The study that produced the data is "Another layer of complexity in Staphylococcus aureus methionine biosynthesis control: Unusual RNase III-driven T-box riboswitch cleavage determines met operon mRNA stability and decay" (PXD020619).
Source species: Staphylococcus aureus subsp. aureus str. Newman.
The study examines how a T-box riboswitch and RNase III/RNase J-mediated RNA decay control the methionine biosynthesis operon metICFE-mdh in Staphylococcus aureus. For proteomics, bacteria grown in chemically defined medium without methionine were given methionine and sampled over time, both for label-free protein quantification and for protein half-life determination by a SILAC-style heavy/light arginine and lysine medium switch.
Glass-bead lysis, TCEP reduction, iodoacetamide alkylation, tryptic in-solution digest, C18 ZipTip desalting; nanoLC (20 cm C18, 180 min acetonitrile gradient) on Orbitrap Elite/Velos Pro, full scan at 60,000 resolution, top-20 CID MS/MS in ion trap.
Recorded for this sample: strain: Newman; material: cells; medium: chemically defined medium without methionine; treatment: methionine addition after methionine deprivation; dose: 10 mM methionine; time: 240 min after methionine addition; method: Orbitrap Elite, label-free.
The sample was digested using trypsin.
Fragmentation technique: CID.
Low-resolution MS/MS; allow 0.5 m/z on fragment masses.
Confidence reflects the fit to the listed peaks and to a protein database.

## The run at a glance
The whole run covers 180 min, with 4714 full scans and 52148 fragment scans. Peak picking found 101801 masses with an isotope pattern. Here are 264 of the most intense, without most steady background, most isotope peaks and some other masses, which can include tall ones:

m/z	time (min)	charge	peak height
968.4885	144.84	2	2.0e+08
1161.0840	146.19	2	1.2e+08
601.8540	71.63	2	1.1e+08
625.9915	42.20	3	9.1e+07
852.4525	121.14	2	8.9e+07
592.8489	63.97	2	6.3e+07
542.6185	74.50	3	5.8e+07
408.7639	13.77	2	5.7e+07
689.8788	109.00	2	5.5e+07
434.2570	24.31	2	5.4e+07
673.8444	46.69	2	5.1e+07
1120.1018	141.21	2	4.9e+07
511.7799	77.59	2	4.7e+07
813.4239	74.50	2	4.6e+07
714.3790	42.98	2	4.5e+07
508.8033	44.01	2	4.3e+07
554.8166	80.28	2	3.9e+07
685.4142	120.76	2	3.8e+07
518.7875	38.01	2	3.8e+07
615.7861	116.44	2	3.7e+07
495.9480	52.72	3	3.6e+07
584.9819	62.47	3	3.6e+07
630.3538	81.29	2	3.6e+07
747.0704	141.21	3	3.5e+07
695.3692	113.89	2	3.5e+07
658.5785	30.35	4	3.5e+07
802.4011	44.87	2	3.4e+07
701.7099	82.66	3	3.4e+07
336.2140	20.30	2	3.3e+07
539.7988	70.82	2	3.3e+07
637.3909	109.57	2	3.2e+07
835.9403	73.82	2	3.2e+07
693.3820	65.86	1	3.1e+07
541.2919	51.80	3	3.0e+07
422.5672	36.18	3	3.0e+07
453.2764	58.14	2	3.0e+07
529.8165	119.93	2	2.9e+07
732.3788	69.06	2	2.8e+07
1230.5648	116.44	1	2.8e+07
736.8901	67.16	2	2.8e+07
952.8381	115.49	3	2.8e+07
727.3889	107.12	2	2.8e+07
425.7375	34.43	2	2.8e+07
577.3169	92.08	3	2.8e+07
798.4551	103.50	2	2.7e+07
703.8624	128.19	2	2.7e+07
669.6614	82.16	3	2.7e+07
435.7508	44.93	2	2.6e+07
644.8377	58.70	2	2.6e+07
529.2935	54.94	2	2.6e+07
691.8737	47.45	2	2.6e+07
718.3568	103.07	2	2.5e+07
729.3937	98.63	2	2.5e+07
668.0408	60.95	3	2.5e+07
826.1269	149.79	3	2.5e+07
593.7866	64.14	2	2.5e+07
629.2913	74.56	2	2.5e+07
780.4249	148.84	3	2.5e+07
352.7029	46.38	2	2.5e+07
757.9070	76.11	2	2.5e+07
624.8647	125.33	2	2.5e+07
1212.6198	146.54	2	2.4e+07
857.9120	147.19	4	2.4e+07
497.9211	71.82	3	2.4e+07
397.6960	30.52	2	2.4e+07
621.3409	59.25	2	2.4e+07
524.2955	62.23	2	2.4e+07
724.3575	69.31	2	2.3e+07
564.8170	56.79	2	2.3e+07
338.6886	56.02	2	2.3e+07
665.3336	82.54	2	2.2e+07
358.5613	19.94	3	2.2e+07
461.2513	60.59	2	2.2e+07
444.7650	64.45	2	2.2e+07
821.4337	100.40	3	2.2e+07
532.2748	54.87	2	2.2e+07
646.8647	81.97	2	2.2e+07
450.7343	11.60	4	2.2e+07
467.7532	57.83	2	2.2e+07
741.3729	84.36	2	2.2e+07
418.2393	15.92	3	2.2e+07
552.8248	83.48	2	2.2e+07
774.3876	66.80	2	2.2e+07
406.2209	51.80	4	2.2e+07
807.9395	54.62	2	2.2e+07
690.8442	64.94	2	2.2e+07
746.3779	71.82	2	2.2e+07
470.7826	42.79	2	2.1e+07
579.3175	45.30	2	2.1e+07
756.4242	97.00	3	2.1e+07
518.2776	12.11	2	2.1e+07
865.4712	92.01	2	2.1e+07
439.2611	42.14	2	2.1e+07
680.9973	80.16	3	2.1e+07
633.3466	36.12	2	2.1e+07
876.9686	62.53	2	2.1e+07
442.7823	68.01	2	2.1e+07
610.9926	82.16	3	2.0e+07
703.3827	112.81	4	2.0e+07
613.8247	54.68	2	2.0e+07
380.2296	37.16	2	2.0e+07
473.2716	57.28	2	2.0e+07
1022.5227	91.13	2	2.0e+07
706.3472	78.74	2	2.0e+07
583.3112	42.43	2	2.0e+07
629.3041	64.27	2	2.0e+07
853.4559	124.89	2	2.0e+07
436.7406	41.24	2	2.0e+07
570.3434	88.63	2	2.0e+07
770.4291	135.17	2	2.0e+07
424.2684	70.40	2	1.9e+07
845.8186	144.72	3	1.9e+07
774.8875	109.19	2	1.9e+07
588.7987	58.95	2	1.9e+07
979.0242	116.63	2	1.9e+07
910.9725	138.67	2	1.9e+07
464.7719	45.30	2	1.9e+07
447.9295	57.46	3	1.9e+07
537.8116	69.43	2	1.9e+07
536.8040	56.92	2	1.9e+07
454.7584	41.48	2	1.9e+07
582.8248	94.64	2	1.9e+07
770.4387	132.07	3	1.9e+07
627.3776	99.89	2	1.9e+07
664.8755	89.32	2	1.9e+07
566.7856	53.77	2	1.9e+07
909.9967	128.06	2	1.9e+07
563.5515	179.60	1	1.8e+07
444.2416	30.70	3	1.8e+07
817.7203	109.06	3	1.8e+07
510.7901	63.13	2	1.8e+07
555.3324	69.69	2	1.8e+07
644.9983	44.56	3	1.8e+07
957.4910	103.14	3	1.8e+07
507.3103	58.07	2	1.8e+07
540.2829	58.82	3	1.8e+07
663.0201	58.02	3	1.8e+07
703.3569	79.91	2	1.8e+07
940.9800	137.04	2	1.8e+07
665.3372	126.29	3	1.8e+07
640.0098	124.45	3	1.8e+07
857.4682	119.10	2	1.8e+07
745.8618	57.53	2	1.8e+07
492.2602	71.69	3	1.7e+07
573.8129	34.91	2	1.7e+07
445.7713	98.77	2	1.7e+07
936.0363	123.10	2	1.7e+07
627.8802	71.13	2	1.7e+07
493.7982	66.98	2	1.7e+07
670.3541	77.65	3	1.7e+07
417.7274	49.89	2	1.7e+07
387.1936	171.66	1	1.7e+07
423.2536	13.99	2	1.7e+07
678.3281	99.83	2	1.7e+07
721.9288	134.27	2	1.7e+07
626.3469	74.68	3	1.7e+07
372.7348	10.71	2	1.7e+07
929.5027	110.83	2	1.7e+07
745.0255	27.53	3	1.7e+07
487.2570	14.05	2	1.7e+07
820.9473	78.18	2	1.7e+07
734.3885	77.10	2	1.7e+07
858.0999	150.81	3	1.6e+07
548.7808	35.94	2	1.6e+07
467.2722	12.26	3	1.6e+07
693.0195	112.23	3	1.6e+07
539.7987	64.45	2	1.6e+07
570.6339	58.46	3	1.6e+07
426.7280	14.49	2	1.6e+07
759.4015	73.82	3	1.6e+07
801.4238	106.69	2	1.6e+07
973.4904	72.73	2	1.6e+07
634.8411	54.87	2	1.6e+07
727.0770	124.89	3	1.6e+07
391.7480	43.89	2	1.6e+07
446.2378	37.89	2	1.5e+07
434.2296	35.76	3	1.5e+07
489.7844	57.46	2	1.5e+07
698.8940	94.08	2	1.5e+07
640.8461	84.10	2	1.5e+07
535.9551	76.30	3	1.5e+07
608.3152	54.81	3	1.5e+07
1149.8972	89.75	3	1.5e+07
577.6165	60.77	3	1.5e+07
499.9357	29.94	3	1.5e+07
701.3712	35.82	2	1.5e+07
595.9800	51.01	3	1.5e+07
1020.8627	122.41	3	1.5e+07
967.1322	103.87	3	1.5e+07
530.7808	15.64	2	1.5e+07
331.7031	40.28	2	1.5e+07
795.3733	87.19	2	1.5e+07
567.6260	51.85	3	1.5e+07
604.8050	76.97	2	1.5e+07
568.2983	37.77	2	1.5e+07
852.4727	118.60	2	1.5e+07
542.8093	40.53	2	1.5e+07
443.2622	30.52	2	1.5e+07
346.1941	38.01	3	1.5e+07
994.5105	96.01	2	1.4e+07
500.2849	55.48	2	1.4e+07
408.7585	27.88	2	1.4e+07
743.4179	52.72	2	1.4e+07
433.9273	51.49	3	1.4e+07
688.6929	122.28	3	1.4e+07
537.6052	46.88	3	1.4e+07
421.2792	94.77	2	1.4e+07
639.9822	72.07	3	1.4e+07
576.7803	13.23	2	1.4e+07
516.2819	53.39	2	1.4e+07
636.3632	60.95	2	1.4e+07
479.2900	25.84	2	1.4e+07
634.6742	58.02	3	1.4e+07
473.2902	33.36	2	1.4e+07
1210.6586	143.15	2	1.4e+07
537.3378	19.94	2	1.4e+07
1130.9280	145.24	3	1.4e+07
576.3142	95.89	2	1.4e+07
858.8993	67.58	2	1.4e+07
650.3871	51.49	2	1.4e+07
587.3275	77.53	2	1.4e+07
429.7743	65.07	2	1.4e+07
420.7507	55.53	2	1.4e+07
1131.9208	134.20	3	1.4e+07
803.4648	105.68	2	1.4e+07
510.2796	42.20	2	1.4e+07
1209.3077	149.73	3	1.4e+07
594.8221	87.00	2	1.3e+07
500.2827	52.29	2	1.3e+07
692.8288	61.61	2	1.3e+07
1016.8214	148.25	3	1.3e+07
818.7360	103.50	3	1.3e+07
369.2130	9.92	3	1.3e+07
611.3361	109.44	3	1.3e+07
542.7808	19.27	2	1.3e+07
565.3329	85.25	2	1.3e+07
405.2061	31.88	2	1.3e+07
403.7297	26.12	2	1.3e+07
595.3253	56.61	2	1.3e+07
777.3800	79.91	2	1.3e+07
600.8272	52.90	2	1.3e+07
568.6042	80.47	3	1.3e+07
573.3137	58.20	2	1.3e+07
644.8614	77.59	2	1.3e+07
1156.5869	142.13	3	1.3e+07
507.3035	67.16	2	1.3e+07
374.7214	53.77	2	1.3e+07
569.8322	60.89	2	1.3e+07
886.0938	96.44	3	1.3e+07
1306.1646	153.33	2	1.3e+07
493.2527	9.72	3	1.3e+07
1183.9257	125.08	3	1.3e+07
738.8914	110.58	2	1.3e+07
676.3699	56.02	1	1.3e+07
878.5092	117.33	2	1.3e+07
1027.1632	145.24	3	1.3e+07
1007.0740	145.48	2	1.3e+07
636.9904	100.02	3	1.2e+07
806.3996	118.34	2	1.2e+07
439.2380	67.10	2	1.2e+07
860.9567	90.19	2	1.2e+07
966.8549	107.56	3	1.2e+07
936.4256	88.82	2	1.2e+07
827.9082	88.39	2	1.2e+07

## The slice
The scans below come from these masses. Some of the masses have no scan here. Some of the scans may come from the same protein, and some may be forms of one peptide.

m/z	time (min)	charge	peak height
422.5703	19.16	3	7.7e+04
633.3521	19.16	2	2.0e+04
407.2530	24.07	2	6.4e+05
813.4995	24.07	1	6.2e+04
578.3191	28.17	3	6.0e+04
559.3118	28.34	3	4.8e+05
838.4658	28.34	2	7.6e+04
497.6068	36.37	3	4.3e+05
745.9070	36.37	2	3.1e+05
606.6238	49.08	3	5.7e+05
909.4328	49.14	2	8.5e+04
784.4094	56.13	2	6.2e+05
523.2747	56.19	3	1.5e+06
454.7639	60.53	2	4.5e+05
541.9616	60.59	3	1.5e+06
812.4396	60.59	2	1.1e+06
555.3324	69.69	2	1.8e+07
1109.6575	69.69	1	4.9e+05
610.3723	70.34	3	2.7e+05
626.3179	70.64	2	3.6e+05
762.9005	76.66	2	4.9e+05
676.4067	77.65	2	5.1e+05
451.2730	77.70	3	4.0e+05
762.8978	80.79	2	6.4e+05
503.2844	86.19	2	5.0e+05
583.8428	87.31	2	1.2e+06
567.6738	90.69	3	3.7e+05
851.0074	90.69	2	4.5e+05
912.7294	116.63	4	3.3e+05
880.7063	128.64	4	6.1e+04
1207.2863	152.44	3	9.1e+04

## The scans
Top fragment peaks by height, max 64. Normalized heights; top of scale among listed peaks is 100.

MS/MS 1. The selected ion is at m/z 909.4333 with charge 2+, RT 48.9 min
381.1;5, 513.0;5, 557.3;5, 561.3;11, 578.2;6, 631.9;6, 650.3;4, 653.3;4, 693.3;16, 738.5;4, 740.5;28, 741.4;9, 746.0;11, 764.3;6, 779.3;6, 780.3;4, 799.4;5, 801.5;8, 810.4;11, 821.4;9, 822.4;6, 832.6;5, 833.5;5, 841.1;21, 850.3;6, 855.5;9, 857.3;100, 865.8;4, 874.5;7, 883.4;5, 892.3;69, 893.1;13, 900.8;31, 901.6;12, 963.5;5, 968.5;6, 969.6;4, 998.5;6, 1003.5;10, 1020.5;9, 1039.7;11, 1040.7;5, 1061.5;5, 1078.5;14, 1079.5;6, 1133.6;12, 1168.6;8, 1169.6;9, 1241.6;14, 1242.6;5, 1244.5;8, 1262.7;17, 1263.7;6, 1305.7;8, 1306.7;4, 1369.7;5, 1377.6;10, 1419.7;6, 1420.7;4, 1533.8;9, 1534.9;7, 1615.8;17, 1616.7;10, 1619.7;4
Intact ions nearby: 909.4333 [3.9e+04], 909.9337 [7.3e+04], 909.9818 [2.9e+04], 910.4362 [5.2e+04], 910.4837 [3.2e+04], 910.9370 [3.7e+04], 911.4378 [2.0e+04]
What each peak is:
740.5: y6
855.5: y7
968.5: y8
1039.7: y9
1168.6: y10
1305.7: y11
1419.7: y12
1533.8: y13
841.1: y14++
650.3: b5
779.3: b6
850.3: b7
963.5: b8
1078.5: b9
381.1: b3-H2O
833.5: b7-NH3
1061.5: b9-NH3
900.8: parent-H2O++
741.4: y6 isotope
969.6: y8 isotope
1040.7: y9 isotope
1079.5: b9 isotope
1306.7: y11 isotope
1420.7: y12 isotope
1534.9: y13 isotope
Candidate peptides:
  HFNNHEALDSLTYTR (very strong)
Source protein: 3-isopropylmalate dehydrogenase (leuB, P65100)

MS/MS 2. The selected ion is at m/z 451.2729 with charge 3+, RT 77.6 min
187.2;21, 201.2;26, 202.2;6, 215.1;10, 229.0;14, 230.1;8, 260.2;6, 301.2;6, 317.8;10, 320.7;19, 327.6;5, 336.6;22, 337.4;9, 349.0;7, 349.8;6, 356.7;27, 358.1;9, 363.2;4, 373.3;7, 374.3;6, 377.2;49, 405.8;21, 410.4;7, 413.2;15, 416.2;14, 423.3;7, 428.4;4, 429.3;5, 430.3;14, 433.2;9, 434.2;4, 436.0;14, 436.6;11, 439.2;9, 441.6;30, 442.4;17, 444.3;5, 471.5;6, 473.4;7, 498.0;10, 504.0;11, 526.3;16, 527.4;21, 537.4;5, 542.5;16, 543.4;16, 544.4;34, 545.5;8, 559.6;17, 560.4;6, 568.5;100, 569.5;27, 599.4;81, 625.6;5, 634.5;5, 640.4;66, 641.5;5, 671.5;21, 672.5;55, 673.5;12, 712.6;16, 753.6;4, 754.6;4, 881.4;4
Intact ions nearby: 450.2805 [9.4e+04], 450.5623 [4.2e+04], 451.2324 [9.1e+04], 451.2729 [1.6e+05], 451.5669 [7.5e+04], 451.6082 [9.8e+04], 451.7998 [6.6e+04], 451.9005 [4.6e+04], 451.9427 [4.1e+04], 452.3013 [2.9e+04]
What each peak is:
301.2: y3
358.1: y4
471.5: y5
542.5: y6
599.4: y7
712.6: y8
356.7: y8++
413.2: y9++
527.4: b5
640.4: b6
320.7: b6++
753.6: b7
377.2: b7++
405.8: b8++
881.4: b9
441.6: b9++
498.0: b10++
526.3: b11++
641.5: b6 isotope
Candidate peptides:
  RADAILLGAIGGPK (very strong)
Source protein: 3-isopropylmalate dehydrogenase (leuB, P65100)

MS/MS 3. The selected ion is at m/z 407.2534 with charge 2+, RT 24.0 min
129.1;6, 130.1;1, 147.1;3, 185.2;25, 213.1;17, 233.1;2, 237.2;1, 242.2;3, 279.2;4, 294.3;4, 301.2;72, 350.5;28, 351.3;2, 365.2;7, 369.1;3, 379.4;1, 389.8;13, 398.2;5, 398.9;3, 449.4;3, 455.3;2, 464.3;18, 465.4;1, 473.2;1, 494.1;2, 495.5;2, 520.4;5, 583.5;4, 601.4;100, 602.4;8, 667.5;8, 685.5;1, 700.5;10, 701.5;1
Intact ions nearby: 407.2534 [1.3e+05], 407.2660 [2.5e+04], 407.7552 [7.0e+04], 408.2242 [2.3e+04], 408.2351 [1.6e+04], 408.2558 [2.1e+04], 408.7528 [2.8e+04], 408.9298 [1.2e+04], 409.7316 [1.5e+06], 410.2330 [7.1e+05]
What each peak is:
147.1: y1
294.3: y2
365.2: y3
464.3: y4
601.4: y5
301.2: y5++
700.5: y6
213.1: b2
449.4: b4
520.4: b5
667.5: b6
129.1: y1-H2O
583.5: y5-H2O
185.2: a2
350.5: b3 or y6++
398.2: parent-H2O++
465.4: y4 isotope
602.4: y5 isotope
701.5: y6 isotope
Candidate peptides:
  IVHVAFK (very strong)
Source protein: 3-isopropylmalate dehydrogenase (leuB, P65100)

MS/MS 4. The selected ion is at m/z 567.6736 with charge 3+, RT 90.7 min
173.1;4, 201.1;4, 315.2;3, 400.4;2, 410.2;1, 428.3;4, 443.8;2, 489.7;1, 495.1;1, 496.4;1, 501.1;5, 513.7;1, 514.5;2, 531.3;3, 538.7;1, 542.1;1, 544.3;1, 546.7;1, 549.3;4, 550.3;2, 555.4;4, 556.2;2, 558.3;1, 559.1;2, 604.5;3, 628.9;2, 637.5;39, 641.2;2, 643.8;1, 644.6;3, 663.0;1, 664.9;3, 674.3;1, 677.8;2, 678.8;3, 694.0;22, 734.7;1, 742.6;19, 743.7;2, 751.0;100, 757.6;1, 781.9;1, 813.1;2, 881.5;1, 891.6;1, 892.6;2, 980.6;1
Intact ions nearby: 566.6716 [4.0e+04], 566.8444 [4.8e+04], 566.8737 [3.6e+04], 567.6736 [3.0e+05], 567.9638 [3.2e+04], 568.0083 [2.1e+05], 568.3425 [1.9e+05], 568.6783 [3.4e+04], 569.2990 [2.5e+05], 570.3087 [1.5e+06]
What each peak is:
644.6: y6
514.5: y9++
637.5: y11++
694.0: y12++
751.0: y13++
501.1: y13+++
201.1: b2
315.2: b3
Candidate peptides:
  SLNLFVNIRPTTVVK (very strong)
Source protein: a variant or close relative of 3-isopropylmalate dehydrogenase (leuB, P65100)

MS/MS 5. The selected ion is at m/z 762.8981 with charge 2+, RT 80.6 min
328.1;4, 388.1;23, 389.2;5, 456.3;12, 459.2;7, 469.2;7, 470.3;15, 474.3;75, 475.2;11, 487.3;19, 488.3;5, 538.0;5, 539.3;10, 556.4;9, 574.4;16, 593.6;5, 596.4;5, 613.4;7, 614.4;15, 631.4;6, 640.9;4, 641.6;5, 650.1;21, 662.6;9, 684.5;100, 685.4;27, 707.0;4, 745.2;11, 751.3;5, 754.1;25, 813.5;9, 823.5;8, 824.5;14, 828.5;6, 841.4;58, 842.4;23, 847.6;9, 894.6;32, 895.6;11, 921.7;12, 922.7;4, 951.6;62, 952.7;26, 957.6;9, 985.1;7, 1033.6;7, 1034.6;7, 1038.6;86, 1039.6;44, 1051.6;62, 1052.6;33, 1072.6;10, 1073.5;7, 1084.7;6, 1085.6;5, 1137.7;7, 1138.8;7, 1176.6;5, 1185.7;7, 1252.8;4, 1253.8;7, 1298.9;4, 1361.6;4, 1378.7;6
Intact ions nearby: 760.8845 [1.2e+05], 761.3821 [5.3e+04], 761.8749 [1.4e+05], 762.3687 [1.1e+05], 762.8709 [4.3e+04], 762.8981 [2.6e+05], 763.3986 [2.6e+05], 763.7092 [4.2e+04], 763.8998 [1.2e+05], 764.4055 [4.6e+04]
What each peak is:
474.3: y4
684.5: y6
894.6: y8
951.6: y9
1038.6: y10
1137.7: y11
1252.8: y12
662.6: y13++
388.1: b4
487.3: b5
574.4: b6
631.4: b7
841.4: b9
1051.6: b11
1378.7: b14
456.3: y4-H2O
469.2: b5-H2O
556.4: b6-H2O
613.4: b7-H2O
1033.6: b11-H2O
459.2: a5
813.5: a9
754.1: parent-H2O++
389.2: b4 isotope
475.2: y4 isotope
488.3: b5 isotope
685.4: y6 isotope
842.4: b9 isotope
895.6: y8 isotope
952.7: y9 isotope
1039.6: y10 isotope
1052.6: b11 isotope
Candidate peptides:
  [Carbamidomethyl]-SGADVSGPIPLPTEK (moderate)
Source protein: Small ribosomal subunit protein uS10 (rpsJ, A6QJ93), if the peptide is right

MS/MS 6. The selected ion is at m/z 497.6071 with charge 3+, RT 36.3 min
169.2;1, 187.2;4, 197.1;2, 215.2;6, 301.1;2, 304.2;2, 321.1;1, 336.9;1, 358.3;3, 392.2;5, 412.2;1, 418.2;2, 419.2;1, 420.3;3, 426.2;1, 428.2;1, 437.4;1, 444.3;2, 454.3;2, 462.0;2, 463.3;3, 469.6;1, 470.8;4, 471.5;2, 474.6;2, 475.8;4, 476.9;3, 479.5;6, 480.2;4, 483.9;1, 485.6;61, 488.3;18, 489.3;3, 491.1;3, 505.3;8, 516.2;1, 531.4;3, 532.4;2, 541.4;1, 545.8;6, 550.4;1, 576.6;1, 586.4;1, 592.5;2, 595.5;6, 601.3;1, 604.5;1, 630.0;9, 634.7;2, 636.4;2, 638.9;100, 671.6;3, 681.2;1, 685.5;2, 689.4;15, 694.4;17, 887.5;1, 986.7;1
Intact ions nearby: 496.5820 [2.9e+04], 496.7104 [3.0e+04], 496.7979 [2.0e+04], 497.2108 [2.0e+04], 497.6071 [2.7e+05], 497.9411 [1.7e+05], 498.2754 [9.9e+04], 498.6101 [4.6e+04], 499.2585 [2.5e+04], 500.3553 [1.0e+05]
What each peak is:
392.2: y4
505.3: y5
545.8: y10++
595.5: y11++
638.9: y12++
689.4: y13++
215.2: b2
485.6: b9-NH3++
187.2: a2
Candidate peptides:
  LTSVDKENVLASSK (very strong)
Source protein: 3-isopropylmalate dehydrogenase (leuB, P65100)

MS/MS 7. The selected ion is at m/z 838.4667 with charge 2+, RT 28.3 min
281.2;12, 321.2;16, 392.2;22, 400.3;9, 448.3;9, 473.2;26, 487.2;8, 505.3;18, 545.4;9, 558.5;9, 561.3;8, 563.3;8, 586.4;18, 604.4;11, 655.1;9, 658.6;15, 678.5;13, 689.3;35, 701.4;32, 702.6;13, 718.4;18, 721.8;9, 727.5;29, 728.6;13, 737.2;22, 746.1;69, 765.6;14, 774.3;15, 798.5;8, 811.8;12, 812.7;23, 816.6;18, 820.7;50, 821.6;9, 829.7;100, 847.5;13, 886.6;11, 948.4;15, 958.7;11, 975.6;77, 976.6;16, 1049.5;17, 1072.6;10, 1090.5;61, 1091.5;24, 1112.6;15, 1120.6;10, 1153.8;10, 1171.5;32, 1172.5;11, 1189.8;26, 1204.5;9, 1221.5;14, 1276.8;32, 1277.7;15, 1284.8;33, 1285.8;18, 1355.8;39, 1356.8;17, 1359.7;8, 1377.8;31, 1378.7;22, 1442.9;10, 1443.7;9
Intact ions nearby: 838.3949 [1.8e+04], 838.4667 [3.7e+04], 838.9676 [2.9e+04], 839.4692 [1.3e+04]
Against scan 6, the neutral mass is about 185.12 Da heavier. Shared peaks include scan 6's y4, y5 and y13++. Shifted by that mass: scan 6's b2 to 400.3 (b4 here).
What each peak is:
321.2: y3
392.2: y4
505.3: y5
604.4: y6
718.4: y7
847.5: y8
975.6: y9
1090.5: y10
1189.8: y11
1276.8: y12
1377.8: y13
689.3: y13++
746.1: y14++
400.3: b4
487.2: b5
586.4: b6
701.4: b7
958.7: b9
1072.6: b10
1284.8: b12
1355.8: b13
678.5: b13++
1442.9: b14
765.6: b15++
281.2: b3-H2O
1153.8: b11-H2O
829.7: parent-H2O++
976.6: y9 isotope
1091.5: y10 isotope
1277.7: y12 isotope
1285.8: b12 isotope
1356.8: b13 isotope
1378.7: y13 isotope
1443.7: b14 isotope
Candidate peptides:
  GKLTSVDKENVLASSK (very strong)
Source protein: 3-isopropylmalate dehydrogenase (leuB, P65100)

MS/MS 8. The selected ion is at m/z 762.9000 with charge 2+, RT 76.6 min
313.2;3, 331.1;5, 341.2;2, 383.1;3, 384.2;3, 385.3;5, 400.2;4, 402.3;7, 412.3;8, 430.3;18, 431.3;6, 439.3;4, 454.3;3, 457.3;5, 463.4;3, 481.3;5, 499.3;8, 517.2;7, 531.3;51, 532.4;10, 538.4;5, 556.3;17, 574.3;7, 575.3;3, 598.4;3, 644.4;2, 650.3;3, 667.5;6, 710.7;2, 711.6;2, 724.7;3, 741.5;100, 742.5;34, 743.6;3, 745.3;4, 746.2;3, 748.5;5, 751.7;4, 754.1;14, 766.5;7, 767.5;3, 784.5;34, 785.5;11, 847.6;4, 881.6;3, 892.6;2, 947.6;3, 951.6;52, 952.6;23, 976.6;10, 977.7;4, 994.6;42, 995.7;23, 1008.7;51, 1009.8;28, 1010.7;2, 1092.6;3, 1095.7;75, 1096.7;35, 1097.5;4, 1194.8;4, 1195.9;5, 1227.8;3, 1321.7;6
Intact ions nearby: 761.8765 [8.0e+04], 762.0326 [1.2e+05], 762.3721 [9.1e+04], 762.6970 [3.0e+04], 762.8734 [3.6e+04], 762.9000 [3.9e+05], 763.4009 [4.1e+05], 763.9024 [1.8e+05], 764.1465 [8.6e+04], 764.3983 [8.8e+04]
What each peak is:
531.3: y4
644.4: y5
741.5: y6
951.6: y8
1008.7: y9
1095.7: y10
1194.8: y11
331.1: b4
430.3: b5
517.2: b6
574.3: b7
784.5: b9
881.6: b10
994.6: b11
1321.7: b14
313.2: b4-H2O
412.3: b5-H2O
499.3: b6-H2O
556.3: b7-H2O
766.5: b9-H2O
976.6: b11-H2O
402.3: a5
754.1: parent-H2O++
431.3: b5 isotope
532.4: y4 isotope
575.3: b7 isotope
742.5: y6 isotope
767.5: b9-H2O isotope
785.5: b9 isotope
952.6: y8 isotope
977.7: b11-H2O isotope
995.7: b11 isotope
1009.8: y9 isotope
1096.7: y10 isotope
Candidate peptides:
  SGADVSGPIPLPTEK[Carbamidomethyl] (weak)
  SGADVSGPIPLPTE[Carbamidomethyl]K (very weak)
These differ only in where the modification sits.
Source protein: Small ribosomal subunit protein uS10 (rpsJ, A6QJ93), if the peptide is right

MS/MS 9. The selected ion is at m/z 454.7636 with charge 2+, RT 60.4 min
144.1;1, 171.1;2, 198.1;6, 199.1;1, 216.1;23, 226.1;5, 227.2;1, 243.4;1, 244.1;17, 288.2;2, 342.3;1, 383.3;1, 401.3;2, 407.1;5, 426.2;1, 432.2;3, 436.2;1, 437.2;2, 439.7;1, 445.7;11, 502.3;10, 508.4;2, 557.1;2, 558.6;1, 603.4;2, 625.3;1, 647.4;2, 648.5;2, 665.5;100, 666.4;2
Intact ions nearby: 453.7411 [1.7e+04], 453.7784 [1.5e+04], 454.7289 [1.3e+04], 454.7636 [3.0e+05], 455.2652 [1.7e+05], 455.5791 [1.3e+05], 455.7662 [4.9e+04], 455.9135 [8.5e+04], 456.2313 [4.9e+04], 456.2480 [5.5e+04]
What each peak is:
288.2: y2
401.3: y3
502.3: y4
665.5: y5
244.1: b2
407.1: b3
226.1: b2-H2O
603.4: b5-H2O
216.1: a2
445.7: parent-H2O++
666.4: y5 isotope
Candidate peptides:
  [Carbamidomethyl]-SVYTIIR (moderate)
Source protein: Small ribosomal subunit protein uS10 (rpsJ, A6QJ93), if the peptide is right

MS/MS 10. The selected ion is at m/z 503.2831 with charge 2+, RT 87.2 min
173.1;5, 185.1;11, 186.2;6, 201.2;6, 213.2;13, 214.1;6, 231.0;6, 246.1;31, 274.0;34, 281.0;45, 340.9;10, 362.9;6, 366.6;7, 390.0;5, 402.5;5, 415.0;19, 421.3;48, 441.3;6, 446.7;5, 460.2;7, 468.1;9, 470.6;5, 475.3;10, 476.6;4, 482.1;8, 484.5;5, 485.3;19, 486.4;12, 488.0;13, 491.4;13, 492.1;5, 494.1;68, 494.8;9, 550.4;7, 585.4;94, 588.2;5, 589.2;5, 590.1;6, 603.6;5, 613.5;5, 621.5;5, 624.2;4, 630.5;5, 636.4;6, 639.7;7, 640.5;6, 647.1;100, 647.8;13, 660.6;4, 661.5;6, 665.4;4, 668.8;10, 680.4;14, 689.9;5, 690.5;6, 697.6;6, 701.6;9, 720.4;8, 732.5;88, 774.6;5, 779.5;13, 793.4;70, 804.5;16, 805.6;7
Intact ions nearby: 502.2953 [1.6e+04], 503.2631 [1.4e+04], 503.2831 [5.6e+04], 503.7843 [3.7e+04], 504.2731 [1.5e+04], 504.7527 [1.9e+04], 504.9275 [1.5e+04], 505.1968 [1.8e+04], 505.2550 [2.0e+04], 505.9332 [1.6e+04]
What each peak is:
585.4: y5
732.5: y6
421.3: b3
246.1: a2
274.0: b2 or y2
494.1: parent-H2O++
Candidate peptides:
  C[Carbamidomethyl]LFPLTVR (moderate)
  IVIDFGVDK (very weak)
More than one sequence is compatible with the scan.
Source protein: tRNA(Ile)-lysidine synthase (tilS, Q99W94), if the peptide is right

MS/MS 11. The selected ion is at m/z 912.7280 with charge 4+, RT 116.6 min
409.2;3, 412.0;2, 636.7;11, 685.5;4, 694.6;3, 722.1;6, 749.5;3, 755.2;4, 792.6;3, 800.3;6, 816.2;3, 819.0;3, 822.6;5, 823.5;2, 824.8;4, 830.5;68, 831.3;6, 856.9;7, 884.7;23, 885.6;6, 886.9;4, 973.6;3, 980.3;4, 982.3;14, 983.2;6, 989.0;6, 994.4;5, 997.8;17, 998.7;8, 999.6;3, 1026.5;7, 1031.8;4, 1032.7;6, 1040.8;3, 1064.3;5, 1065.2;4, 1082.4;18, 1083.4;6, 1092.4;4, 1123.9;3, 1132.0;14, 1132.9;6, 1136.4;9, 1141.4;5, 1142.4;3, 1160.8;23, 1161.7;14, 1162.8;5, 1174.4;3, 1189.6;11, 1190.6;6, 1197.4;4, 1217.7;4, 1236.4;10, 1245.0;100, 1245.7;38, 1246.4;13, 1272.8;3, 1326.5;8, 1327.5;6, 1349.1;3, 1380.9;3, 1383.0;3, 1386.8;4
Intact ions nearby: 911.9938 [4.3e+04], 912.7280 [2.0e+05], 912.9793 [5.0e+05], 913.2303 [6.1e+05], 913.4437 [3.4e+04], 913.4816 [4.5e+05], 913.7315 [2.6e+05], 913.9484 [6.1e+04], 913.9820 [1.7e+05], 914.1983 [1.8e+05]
What each peak is:
685.5: y6
822.6: y7
1040.8: y9
636.7: y11++
982.3: y17++
1031.8: y18++
1245.0: y22++
830.5: y22+++
1326.5: y23++
1383.0: y24++
884.7: b8
997.8: b9
1160.8: b10
1189.6: b21++
1082.4: y19++ or b19++
1132.0: b20++ or y20++
823.5: y7 isotope
885.6: b8 isotope
998.7: b9 isotope
1161.7: b10 isotope
Candidate peptides:
  KVVNEVSQLYPEVTVNHLLVDAC[Carbamidomethyl]SMHLITNPK (very strong)
Source protein: 3-isopropylmalate dehydrogenase (leuB, P65100)

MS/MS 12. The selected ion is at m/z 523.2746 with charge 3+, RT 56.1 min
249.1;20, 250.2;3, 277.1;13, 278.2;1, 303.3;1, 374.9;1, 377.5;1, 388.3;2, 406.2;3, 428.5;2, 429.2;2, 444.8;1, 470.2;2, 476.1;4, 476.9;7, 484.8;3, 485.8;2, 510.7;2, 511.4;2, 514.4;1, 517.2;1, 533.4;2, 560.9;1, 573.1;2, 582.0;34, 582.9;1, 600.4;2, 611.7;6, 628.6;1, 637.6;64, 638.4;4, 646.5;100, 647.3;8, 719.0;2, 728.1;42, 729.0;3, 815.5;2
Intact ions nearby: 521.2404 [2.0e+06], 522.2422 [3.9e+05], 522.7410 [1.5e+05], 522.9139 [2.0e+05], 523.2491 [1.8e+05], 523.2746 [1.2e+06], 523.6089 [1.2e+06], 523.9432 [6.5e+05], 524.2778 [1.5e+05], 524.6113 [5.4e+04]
What each peak is:
476.9: y10++
582.0: y12++
646.5: y13++
728.1: y14++
277.1: b2
406.2: b3
484.8: b9++
637.6: y13-H2O++
249.1: a2
Candidate peptides:
  LYEPIHGSAPDIAGK (very strong)
Source protein: 3-isopropylmalate dehydrogenase (leuB, P65100)

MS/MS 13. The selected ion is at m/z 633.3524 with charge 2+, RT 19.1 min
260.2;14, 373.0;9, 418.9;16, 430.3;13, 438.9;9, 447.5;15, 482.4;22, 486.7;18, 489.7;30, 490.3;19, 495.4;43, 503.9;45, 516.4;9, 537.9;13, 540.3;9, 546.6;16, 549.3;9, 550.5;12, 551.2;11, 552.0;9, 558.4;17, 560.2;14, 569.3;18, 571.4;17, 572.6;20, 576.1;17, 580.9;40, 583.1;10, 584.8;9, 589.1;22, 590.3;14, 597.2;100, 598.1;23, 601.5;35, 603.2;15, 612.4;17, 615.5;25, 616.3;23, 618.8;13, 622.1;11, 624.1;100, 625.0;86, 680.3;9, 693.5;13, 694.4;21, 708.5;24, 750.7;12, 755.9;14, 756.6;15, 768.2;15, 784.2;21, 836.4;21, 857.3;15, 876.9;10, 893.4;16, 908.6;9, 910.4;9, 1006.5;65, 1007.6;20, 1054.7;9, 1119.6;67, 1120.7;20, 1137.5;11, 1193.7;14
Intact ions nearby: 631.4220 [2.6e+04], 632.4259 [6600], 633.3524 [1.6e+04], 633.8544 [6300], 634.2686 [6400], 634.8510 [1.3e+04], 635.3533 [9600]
What each peak is:
260.2: y2
430.3: y4
558.4: y5
1054.7: y9
584.8: y10++
482.4: b4
708.5: b6
836.4: b7
893.4: b8
1006.5: b9
503.9: b9++
1119.6: b10
624.1: parent-H2O++
1007.6: b9 isotope
1120.7: b10 isotope
Candidate peptides:
  PNNRPEQGLLK (very strong)
Source protein: 3-isopropylmalate dehydrogenase (leuB, P65100)

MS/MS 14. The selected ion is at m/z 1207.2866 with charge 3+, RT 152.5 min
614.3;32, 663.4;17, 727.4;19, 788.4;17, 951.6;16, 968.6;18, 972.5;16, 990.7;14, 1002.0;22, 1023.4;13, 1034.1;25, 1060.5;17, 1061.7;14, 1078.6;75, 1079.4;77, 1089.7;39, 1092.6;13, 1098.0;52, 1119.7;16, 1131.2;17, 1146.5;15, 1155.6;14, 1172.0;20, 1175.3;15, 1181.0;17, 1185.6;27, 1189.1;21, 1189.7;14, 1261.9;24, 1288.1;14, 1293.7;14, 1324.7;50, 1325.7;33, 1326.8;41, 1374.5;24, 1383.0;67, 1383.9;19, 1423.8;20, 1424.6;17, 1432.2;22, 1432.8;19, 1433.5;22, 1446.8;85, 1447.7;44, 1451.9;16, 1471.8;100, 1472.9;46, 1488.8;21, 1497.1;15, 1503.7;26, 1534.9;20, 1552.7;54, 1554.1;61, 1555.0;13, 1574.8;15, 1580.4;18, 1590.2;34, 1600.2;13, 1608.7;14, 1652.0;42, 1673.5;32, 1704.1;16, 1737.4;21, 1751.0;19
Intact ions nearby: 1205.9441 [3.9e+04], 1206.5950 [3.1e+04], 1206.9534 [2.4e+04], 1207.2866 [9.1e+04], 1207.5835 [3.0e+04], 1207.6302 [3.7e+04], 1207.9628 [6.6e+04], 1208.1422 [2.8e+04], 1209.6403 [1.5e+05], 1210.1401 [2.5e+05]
What each peak is: -
Candidate peptides: unidentified

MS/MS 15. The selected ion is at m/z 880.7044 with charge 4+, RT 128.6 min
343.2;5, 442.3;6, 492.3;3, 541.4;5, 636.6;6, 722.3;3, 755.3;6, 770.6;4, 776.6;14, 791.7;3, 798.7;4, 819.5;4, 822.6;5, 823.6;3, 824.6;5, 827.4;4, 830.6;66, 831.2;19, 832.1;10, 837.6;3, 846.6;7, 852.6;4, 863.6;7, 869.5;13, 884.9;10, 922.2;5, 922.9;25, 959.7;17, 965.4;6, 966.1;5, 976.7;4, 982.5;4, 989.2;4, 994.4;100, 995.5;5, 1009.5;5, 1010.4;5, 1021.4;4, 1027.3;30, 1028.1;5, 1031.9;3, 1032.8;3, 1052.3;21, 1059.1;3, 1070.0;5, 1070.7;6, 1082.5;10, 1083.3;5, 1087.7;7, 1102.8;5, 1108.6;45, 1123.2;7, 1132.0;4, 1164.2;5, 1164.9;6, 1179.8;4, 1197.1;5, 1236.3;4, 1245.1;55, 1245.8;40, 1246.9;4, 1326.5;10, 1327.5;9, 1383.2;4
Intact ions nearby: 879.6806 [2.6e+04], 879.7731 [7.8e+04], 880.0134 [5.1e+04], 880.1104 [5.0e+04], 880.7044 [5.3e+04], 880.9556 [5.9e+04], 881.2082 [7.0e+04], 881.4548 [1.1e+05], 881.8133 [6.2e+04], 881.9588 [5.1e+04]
Relative to scan 11, the neutral mass is about 128.09 Da lighter. Shared peaks include that scan's y7, y22++, y22+++ and y23++. Shifted by that mass: that scan's b9 to 869.5 (b8 here).
What each peak is:
822.6: y7
1082.5: y19++
1245.1: y22++
830.6: y22+++
1326.5: y23++
884.9: y23+++
1027.3: y27+++
541.4: b5
869.5: b8
823.6: y7 isotope
Candidate peptides:
  VVNEVSQLYPEVTVNHLLVDAC[Carbamidomethyl]SMHLITNPK (strong)
Source protein: 3-isopropylmalate dehydrogenase (leuB, P65100)

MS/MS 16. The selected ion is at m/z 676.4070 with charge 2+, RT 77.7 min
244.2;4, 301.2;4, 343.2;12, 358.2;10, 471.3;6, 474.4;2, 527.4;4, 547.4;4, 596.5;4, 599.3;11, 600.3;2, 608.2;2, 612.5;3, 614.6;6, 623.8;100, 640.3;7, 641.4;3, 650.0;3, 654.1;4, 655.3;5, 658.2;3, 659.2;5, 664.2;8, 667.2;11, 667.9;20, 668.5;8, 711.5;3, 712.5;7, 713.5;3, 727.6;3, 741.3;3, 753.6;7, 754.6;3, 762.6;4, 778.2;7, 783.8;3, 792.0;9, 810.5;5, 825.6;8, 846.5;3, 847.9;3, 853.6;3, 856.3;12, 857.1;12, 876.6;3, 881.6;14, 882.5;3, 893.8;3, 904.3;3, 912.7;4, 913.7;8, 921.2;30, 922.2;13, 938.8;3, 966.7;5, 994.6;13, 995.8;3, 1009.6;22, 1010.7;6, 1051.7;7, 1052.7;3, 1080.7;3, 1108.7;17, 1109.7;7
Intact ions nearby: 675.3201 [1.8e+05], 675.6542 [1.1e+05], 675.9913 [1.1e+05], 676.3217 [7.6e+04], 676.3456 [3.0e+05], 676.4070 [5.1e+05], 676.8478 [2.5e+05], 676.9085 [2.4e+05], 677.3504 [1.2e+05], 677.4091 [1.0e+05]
Same neutral mass as scan 2, at another charge and at about the same time. The peaks in common include scan 2's b6, b7, b9, y3, y4, y5, y7 and y8.
What each peak is:
244.2: y2
301.2: y3
358.2: y4
471.3: y5
599.3: y7
712.5: y8
825.6: y9
1009.6: y11
343.2: b3
527.4: b5
640.3: b6
753.6: b7
810.5: b8
881.6: b9
994.6: b10
1051.7: b11
1108.7: b12
612.5: a6
966.7: a10
600.3: y7 isotope
641.4: b6 isotope
713.5: y8 isotope
754.6: b7 isotope
882.5: b9 isotope
995.8: b10 isotope
1010.7: y11 isotope
1052.7: b11 isotope
1109.7: b12 isotope
Candidate peptides:
  RADAILLGAIGGPK (very strong)
Source protein: 3-isopropylmalate dehydrogenase (leuB, P65100)

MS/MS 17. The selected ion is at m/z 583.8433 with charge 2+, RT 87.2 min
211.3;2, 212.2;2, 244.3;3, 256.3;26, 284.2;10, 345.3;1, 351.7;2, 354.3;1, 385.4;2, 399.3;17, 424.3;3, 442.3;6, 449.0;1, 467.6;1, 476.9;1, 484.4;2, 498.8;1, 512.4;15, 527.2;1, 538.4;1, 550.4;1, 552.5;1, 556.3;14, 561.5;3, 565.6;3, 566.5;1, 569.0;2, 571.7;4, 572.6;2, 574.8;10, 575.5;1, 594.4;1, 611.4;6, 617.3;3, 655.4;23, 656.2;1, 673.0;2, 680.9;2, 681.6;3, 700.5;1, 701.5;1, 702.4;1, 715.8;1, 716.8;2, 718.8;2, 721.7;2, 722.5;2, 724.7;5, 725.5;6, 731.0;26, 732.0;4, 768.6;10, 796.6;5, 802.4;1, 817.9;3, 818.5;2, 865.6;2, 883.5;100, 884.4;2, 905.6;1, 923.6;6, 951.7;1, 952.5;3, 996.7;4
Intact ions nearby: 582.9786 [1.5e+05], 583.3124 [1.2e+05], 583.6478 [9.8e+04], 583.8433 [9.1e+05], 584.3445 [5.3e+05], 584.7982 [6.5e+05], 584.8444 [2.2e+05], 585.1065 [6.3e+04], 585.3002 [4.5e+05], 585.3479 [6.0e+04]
What each peak is:
244.3: y2
442.3: y4
556.3: y5
655.4: y6
768.6: y7
883.5: y8
996.7: y9
284.2: b2
399.3: b3
512.4: b4
611.4: b5
725.5: b6
923.6: b8
424.3: y4-H2O
256.3: a2
484.4: a4
574.8: parent-H2O++
656.2: y6 isotope
884.4: y8 isotope
Candidate peptides:
  [Carbamidomethyl]-LIDIVNPTPK (strong)
Source protein: Small ribosomal subunit protein uS10 (rpsJ, A6QJ93)

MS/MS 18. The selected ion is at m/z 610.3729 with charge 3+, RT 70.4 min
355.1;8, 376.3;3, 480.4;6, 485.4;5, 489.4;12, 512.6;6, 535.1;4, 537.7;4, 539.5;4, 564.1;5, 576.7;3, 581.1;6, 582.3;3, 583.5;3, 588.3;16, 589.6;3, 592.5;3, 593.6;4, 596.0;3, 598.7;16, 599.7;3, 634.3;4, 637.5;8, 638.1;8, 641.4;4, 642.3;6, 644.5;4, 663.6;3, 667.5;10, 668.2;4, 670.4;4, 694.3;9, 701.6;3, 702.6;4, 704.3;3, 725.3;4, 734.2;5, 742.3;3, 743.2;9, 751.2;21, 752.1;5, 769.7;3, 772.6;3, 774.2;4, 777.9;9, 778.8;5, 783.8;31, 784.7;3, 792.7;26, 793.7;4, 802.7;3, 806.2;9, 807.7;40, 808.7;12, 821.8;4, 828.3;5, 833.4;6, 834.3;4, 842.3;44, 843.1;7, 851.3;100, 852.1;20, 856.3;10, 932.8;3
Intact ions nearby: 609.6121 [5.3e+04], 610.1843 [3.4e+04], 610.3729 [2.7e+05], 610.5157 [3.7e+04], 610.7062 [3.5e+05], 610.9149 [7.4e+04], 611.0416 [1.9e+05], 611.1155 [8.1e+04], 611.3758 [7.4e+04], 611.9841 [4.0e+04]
Against scan 4, the neutral mass is about 128.10 Da heavier. The peaks in common include scan 4's y6, y11++, y12++ and y13++.
What each peak is:
644.5: y6
637.5: y11++
694.3: y12++
751.2: y13++
807.7: y14++
851.3: y15++
743.2: b13++
792.7: b14++
842.3: b15++
Candidate peptides:
  KSLNLFVNIRPTTVVK (very strong)
Source protein: a variant or close relative of 3-isopropylmalate dehydrogenase (leuB, P65100)

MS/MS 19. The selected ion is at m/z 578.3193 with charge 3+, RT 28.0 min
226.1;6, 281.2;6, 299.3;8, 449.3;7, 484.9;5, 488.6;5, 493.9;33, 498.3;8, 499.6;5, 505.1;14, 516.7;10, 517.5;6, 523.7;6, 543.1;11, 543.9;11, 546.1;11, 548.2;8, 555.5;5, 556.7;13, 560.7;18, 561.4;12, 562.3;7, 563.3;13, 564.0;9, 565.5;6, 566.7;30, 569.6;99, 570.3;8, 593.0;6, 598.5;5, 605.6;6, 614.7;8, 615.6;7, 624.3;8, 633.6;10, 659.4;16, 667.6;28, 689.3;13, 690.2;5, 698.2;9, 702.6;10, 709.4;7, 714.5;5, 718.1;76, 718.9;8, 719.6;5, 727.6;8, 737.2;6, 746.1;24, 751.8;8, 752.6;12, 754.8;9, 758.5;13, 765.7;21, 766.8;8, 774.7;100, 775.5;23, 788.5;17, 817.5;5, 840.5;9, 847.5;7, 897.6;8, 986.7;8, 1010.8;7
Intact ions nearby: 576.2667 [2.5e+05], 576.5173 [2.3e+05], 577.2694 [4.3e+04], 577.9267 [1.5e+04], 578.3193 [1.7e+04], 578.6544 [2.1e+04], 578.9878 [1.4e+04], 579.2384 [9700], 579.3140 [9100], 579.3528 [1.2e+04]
What each peak is:
505.1: y5
718.1: y7
546.1: y10++
689.3: y13++
746.1: y14++
614.7: b11++
Candidate peptides:
  [Carbamidomethyl]-GKLTSVDKENVLASSK (weak)
  GK[Carbamidomethyl]LTSVDKENVLASSK (very weak)
  GKLTSVD[Carbamidomethyl]KENVLASSK (very weak)
These differ only in where the modification sits.
Source protein: 3-isopropylmalate dehydrogenase (leuB, P65100), if the peptide is right

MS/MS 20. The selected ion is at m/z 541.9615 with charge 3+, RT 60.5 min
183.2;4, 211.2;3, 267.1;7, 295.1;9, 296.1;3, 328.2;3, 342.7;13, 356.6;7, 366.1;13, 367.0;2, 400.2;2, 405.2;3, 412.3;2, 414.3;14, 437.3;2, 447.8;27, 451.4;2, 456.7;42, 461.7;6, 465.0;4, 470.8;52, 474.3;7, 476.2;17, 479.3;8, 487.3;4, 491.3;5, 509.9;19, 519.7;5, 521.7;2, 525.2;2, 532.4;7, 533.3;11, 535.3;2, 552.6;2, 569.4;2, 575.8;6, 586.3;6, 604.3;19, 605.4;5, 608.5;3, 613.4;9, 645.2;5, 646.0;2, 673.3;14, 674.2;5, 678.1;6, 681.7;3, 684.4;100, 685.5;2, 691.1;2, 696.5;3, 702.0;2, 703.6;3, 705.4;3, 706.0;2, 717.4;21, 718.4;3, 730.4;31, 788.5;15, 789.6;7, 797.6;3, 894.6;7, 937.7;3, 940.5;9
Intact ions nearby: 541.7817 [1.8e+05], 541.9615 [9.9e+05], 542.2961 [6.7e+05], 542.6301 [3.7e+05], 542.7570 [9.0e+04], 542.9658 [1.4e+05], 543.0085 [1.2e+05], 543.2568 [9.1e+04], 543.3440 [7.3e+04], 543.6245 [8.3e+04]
What each peak is:
474.3: y4
684.4: y6
342.7: y6++
797.6: y7
894.6: y8
447.8: y8++
476.2: y9++
487.3: b5
586.3: b6
673.3: b7
730.4: b8
366.1: b8++
414.3: b9++
940.5: b10
470.8: b10++
575.8: b12++
674.2: b7 isotope
685.5: y6 isotope
Candidate peptides:
  RSGADVSGPIPLPTEK (very strong)
Source protein: Small ribosomal subunit protein uS10 (rpsJ, A6QJ93)

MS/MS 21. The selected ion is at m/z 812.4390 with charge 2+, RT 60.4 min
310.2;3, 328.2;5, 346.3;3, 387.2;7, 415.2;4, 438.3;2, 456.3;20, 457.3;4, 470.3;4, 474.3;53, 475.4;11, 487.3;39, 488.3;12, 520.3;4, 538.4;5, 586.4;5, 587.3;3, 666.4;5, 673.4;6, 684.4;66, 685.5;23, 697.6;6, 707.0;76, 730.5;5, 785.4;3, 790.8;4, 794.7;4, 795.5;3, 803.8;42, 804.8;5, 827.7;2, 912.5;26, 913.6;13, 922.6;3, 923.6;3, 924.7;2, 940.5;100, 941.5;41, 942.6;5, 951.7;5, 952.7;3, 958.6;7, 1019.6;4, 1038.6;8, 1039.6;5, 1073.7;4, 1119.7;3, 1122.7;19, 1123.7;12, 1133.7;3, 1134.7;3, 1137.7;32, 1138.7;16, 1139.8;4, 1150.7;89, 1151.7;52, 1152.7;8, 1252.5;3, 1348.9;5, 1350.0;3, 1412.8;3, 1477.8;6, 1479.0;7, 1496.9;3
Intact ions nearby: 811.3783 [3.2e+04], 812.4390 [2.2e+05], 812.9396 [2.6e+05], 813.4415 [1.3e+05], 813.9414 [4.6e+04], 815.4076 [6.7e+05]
The same neutral mass as scan 20, in a different charge state and at about the same time. Recurring here: scan 20's b5, b6, b7, b10, y4 and y6.
What each peak is:
474.3: y4
587.3: y5
684.4: y6
951.7: y9
1038.6: y10
1137.7: y11
487.3: b5
586.4: b6
673.4: b7
940.5: b10
1150.7: b12
1348.9: b14
1477.8: b15
456.3: y4-H2O
666.4: y6-H2O
1119.7: y11-H2O
470.3: b5-NH3
922.6: b10-H2O
923.6: b10-NH3
1019.6: b11-H2O
1133.7: b12-NH3
912.5: a10
1122.7: a12
803.8: parent-H2O++
475.4: y4 isotope
488.3: b5 isotope
685.5: y6 isotope
941.5: b10 isotope
952.7: y9 isotope
1039.6: y10 isotope
1134.7: b12-NH3 isotope
1138.7: y11 isotope
1151.7: b12 isotope
1350.0: b14 isotope
Candidate peptides:
  RSGADVSGPIPLPTEK (very strong)
Source protein: Small ribosomal subunit protein uS10 (rpsJ, A6QJ93)

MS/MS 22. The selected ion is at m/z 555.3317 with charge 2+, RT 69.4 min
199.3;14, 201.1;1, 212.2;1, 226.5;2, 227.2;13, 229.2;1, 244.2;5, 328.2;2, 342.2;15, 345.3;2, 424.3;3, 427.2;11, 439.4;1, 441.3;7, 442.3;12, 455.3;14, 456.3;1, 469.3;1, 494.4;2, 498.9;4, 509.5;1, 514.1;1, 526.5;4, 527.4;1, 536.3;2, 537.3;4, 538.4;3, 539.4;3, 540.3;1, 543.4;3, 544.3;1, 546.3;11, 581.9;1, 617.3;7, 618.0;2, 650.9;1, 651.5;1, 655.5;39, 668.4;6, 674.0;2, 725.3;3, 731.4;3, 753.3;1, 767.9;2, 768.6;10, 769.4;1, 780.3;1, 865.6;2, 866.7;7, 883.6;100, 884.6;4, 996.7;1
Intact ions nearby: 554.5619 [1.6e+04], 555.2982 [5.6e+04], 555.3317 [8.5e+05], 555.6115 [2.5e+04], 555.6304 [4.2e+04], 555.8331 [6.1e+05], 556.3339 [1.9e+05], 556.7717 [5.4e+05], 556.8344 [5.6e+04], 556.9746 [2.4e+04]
Against scan 17, the neutral mass is about 57.02 Da lighter. Shared peaks include scan 17's y2, y4, y6, y7 and y8. Shifted by that mass: scan 17's b2 to 227.2, b3 to 342.2, b4 to 455.3, b6 to 668.4.
What each peak is:
244.2: y2
345.3: y3
442.3: y4
655.5: y6
768.6: y7
883.6: y8
498.9: y9++
227.2: b2
342.2: b3
455.3: b4
668.4: b6
424.3: y4-H2O
539.4: y5-NH3
537.3: b5-NH3
199.3: a2
427.2: a4
526.5: a5
546.3: parent-H2O++
456.3: b4 isotope
540.3: y5-NH3 isotope
769.4: y7 isotope
884.6: y8 isotope
Candidate peptides:
  LIDIVNPTPK (very strong)
Source protein: Small ribosomal subunit protein uS10 (rpsJ, A6QJ93)

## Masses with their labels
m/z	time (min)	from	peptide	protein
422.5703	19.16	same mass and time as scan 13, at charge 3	PNNRPEQGLLK	leuB
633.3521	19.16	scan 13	PNNRPEQGLLK	leuB
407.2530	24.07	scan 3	IVHVAFK	leuB
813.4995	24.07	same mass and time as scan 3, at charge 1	IVHVAFK	leuB
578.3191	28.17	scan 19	[Carbamidomethyl]-GKLTSVDKENVLASSK (only a guess)	leuB, if the peptide is right
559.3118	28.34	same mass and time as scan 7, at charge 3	GKLTSVDKENVLASSK	leuB
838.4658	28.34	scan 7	GKLTSVDKENVLASSK	leuB
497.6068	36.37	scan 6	LTSVDKENVLASSK	leuB
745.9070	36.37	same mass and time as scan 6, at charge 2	LTSVDKENVLASSK	leuB
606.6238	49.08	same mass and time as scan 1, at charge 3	HFNNHEALDSLTYTR	leuB
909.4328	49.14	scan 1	HFNNHEALDSLTYTR	leuB
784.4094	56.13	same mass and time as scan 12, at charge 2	LYEPIHGSAPDIAGK	leuB
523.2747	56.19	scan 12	LYEPIHGSAPDIAGK	leuB
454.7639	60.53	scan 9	[Carbamidomethyl]-SVYTIIR (uncertain)	rpsJ, if the peptide is right
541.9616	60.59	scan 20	RSGADVSGPIPLPTEK	rpsJ
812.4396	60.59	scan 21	RSGADVSGPIPLPTEK	rpsJ
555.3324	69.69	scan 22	LIDIVNPTPK	rpsJ
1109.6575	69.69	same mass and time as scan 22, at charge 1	LIDIVNPTPK	rpsJ
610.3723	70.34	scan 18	KSLNLFVNIRPTTVVK	a variant or close relative of leuB
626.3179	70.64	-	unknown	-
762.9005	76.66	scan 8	SGADVSGPIPLPTEK[Carbamidomethyl] (only a guess)	rpsJ, if the peptide is right
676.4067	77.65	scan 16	RADAILLGAIGGPK	leuB
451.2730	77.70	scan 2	RADAILLGAIGGPK	leuB
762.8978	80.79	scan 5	[Carbamidomethyl]-SGADVSGPIPLPTEK (uncertain)	rpsJ, if the peptide is right
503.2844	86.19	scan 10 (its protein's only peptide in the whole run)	C[Carbamidomethyl]LFPLTVR (uncertain)	tilS, if the peptide is right (rests on one peptide)
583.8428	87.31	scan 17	[Carbamidomethyl]-LIDIVNPTPK	rpsJ
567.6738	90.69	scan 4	SLNLFVNIRPTTVVK	a variant or close relative of leuB
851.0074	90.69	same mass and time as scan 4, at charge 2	SLNLFVNIRPTTVVK	a variant or close relative of leuB
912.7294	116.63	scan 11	KVVNEVSQLYPEVTVNHLLVDAC[Carbamidomethyl]SMHLITNPK	leuB
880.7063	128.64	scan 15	VVNEVSQLYPEVTVNHLLVDAC[Carbamidomethyl]SMHLITNPK	leuB
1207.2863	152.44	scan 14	unknown	-

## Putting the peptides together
- Scans 1, 2, 3, 4, 6, 7, 11, 12, 13, 15, 16 and 18: 11 peptides of 3-isopropylmalate dehydrogenase (leuB, P65100) or of its close relatives. Scan 19 may belong here too.
- Scans 17, 20, 21 and 22: 2 peptides of Small ribosomal subunit protein uS10 (rpsJ, A6QJ93). These scans cover residues 31-46 and 73-82 of its 102 residues. Scans 5, 8 and 9 may belong here too.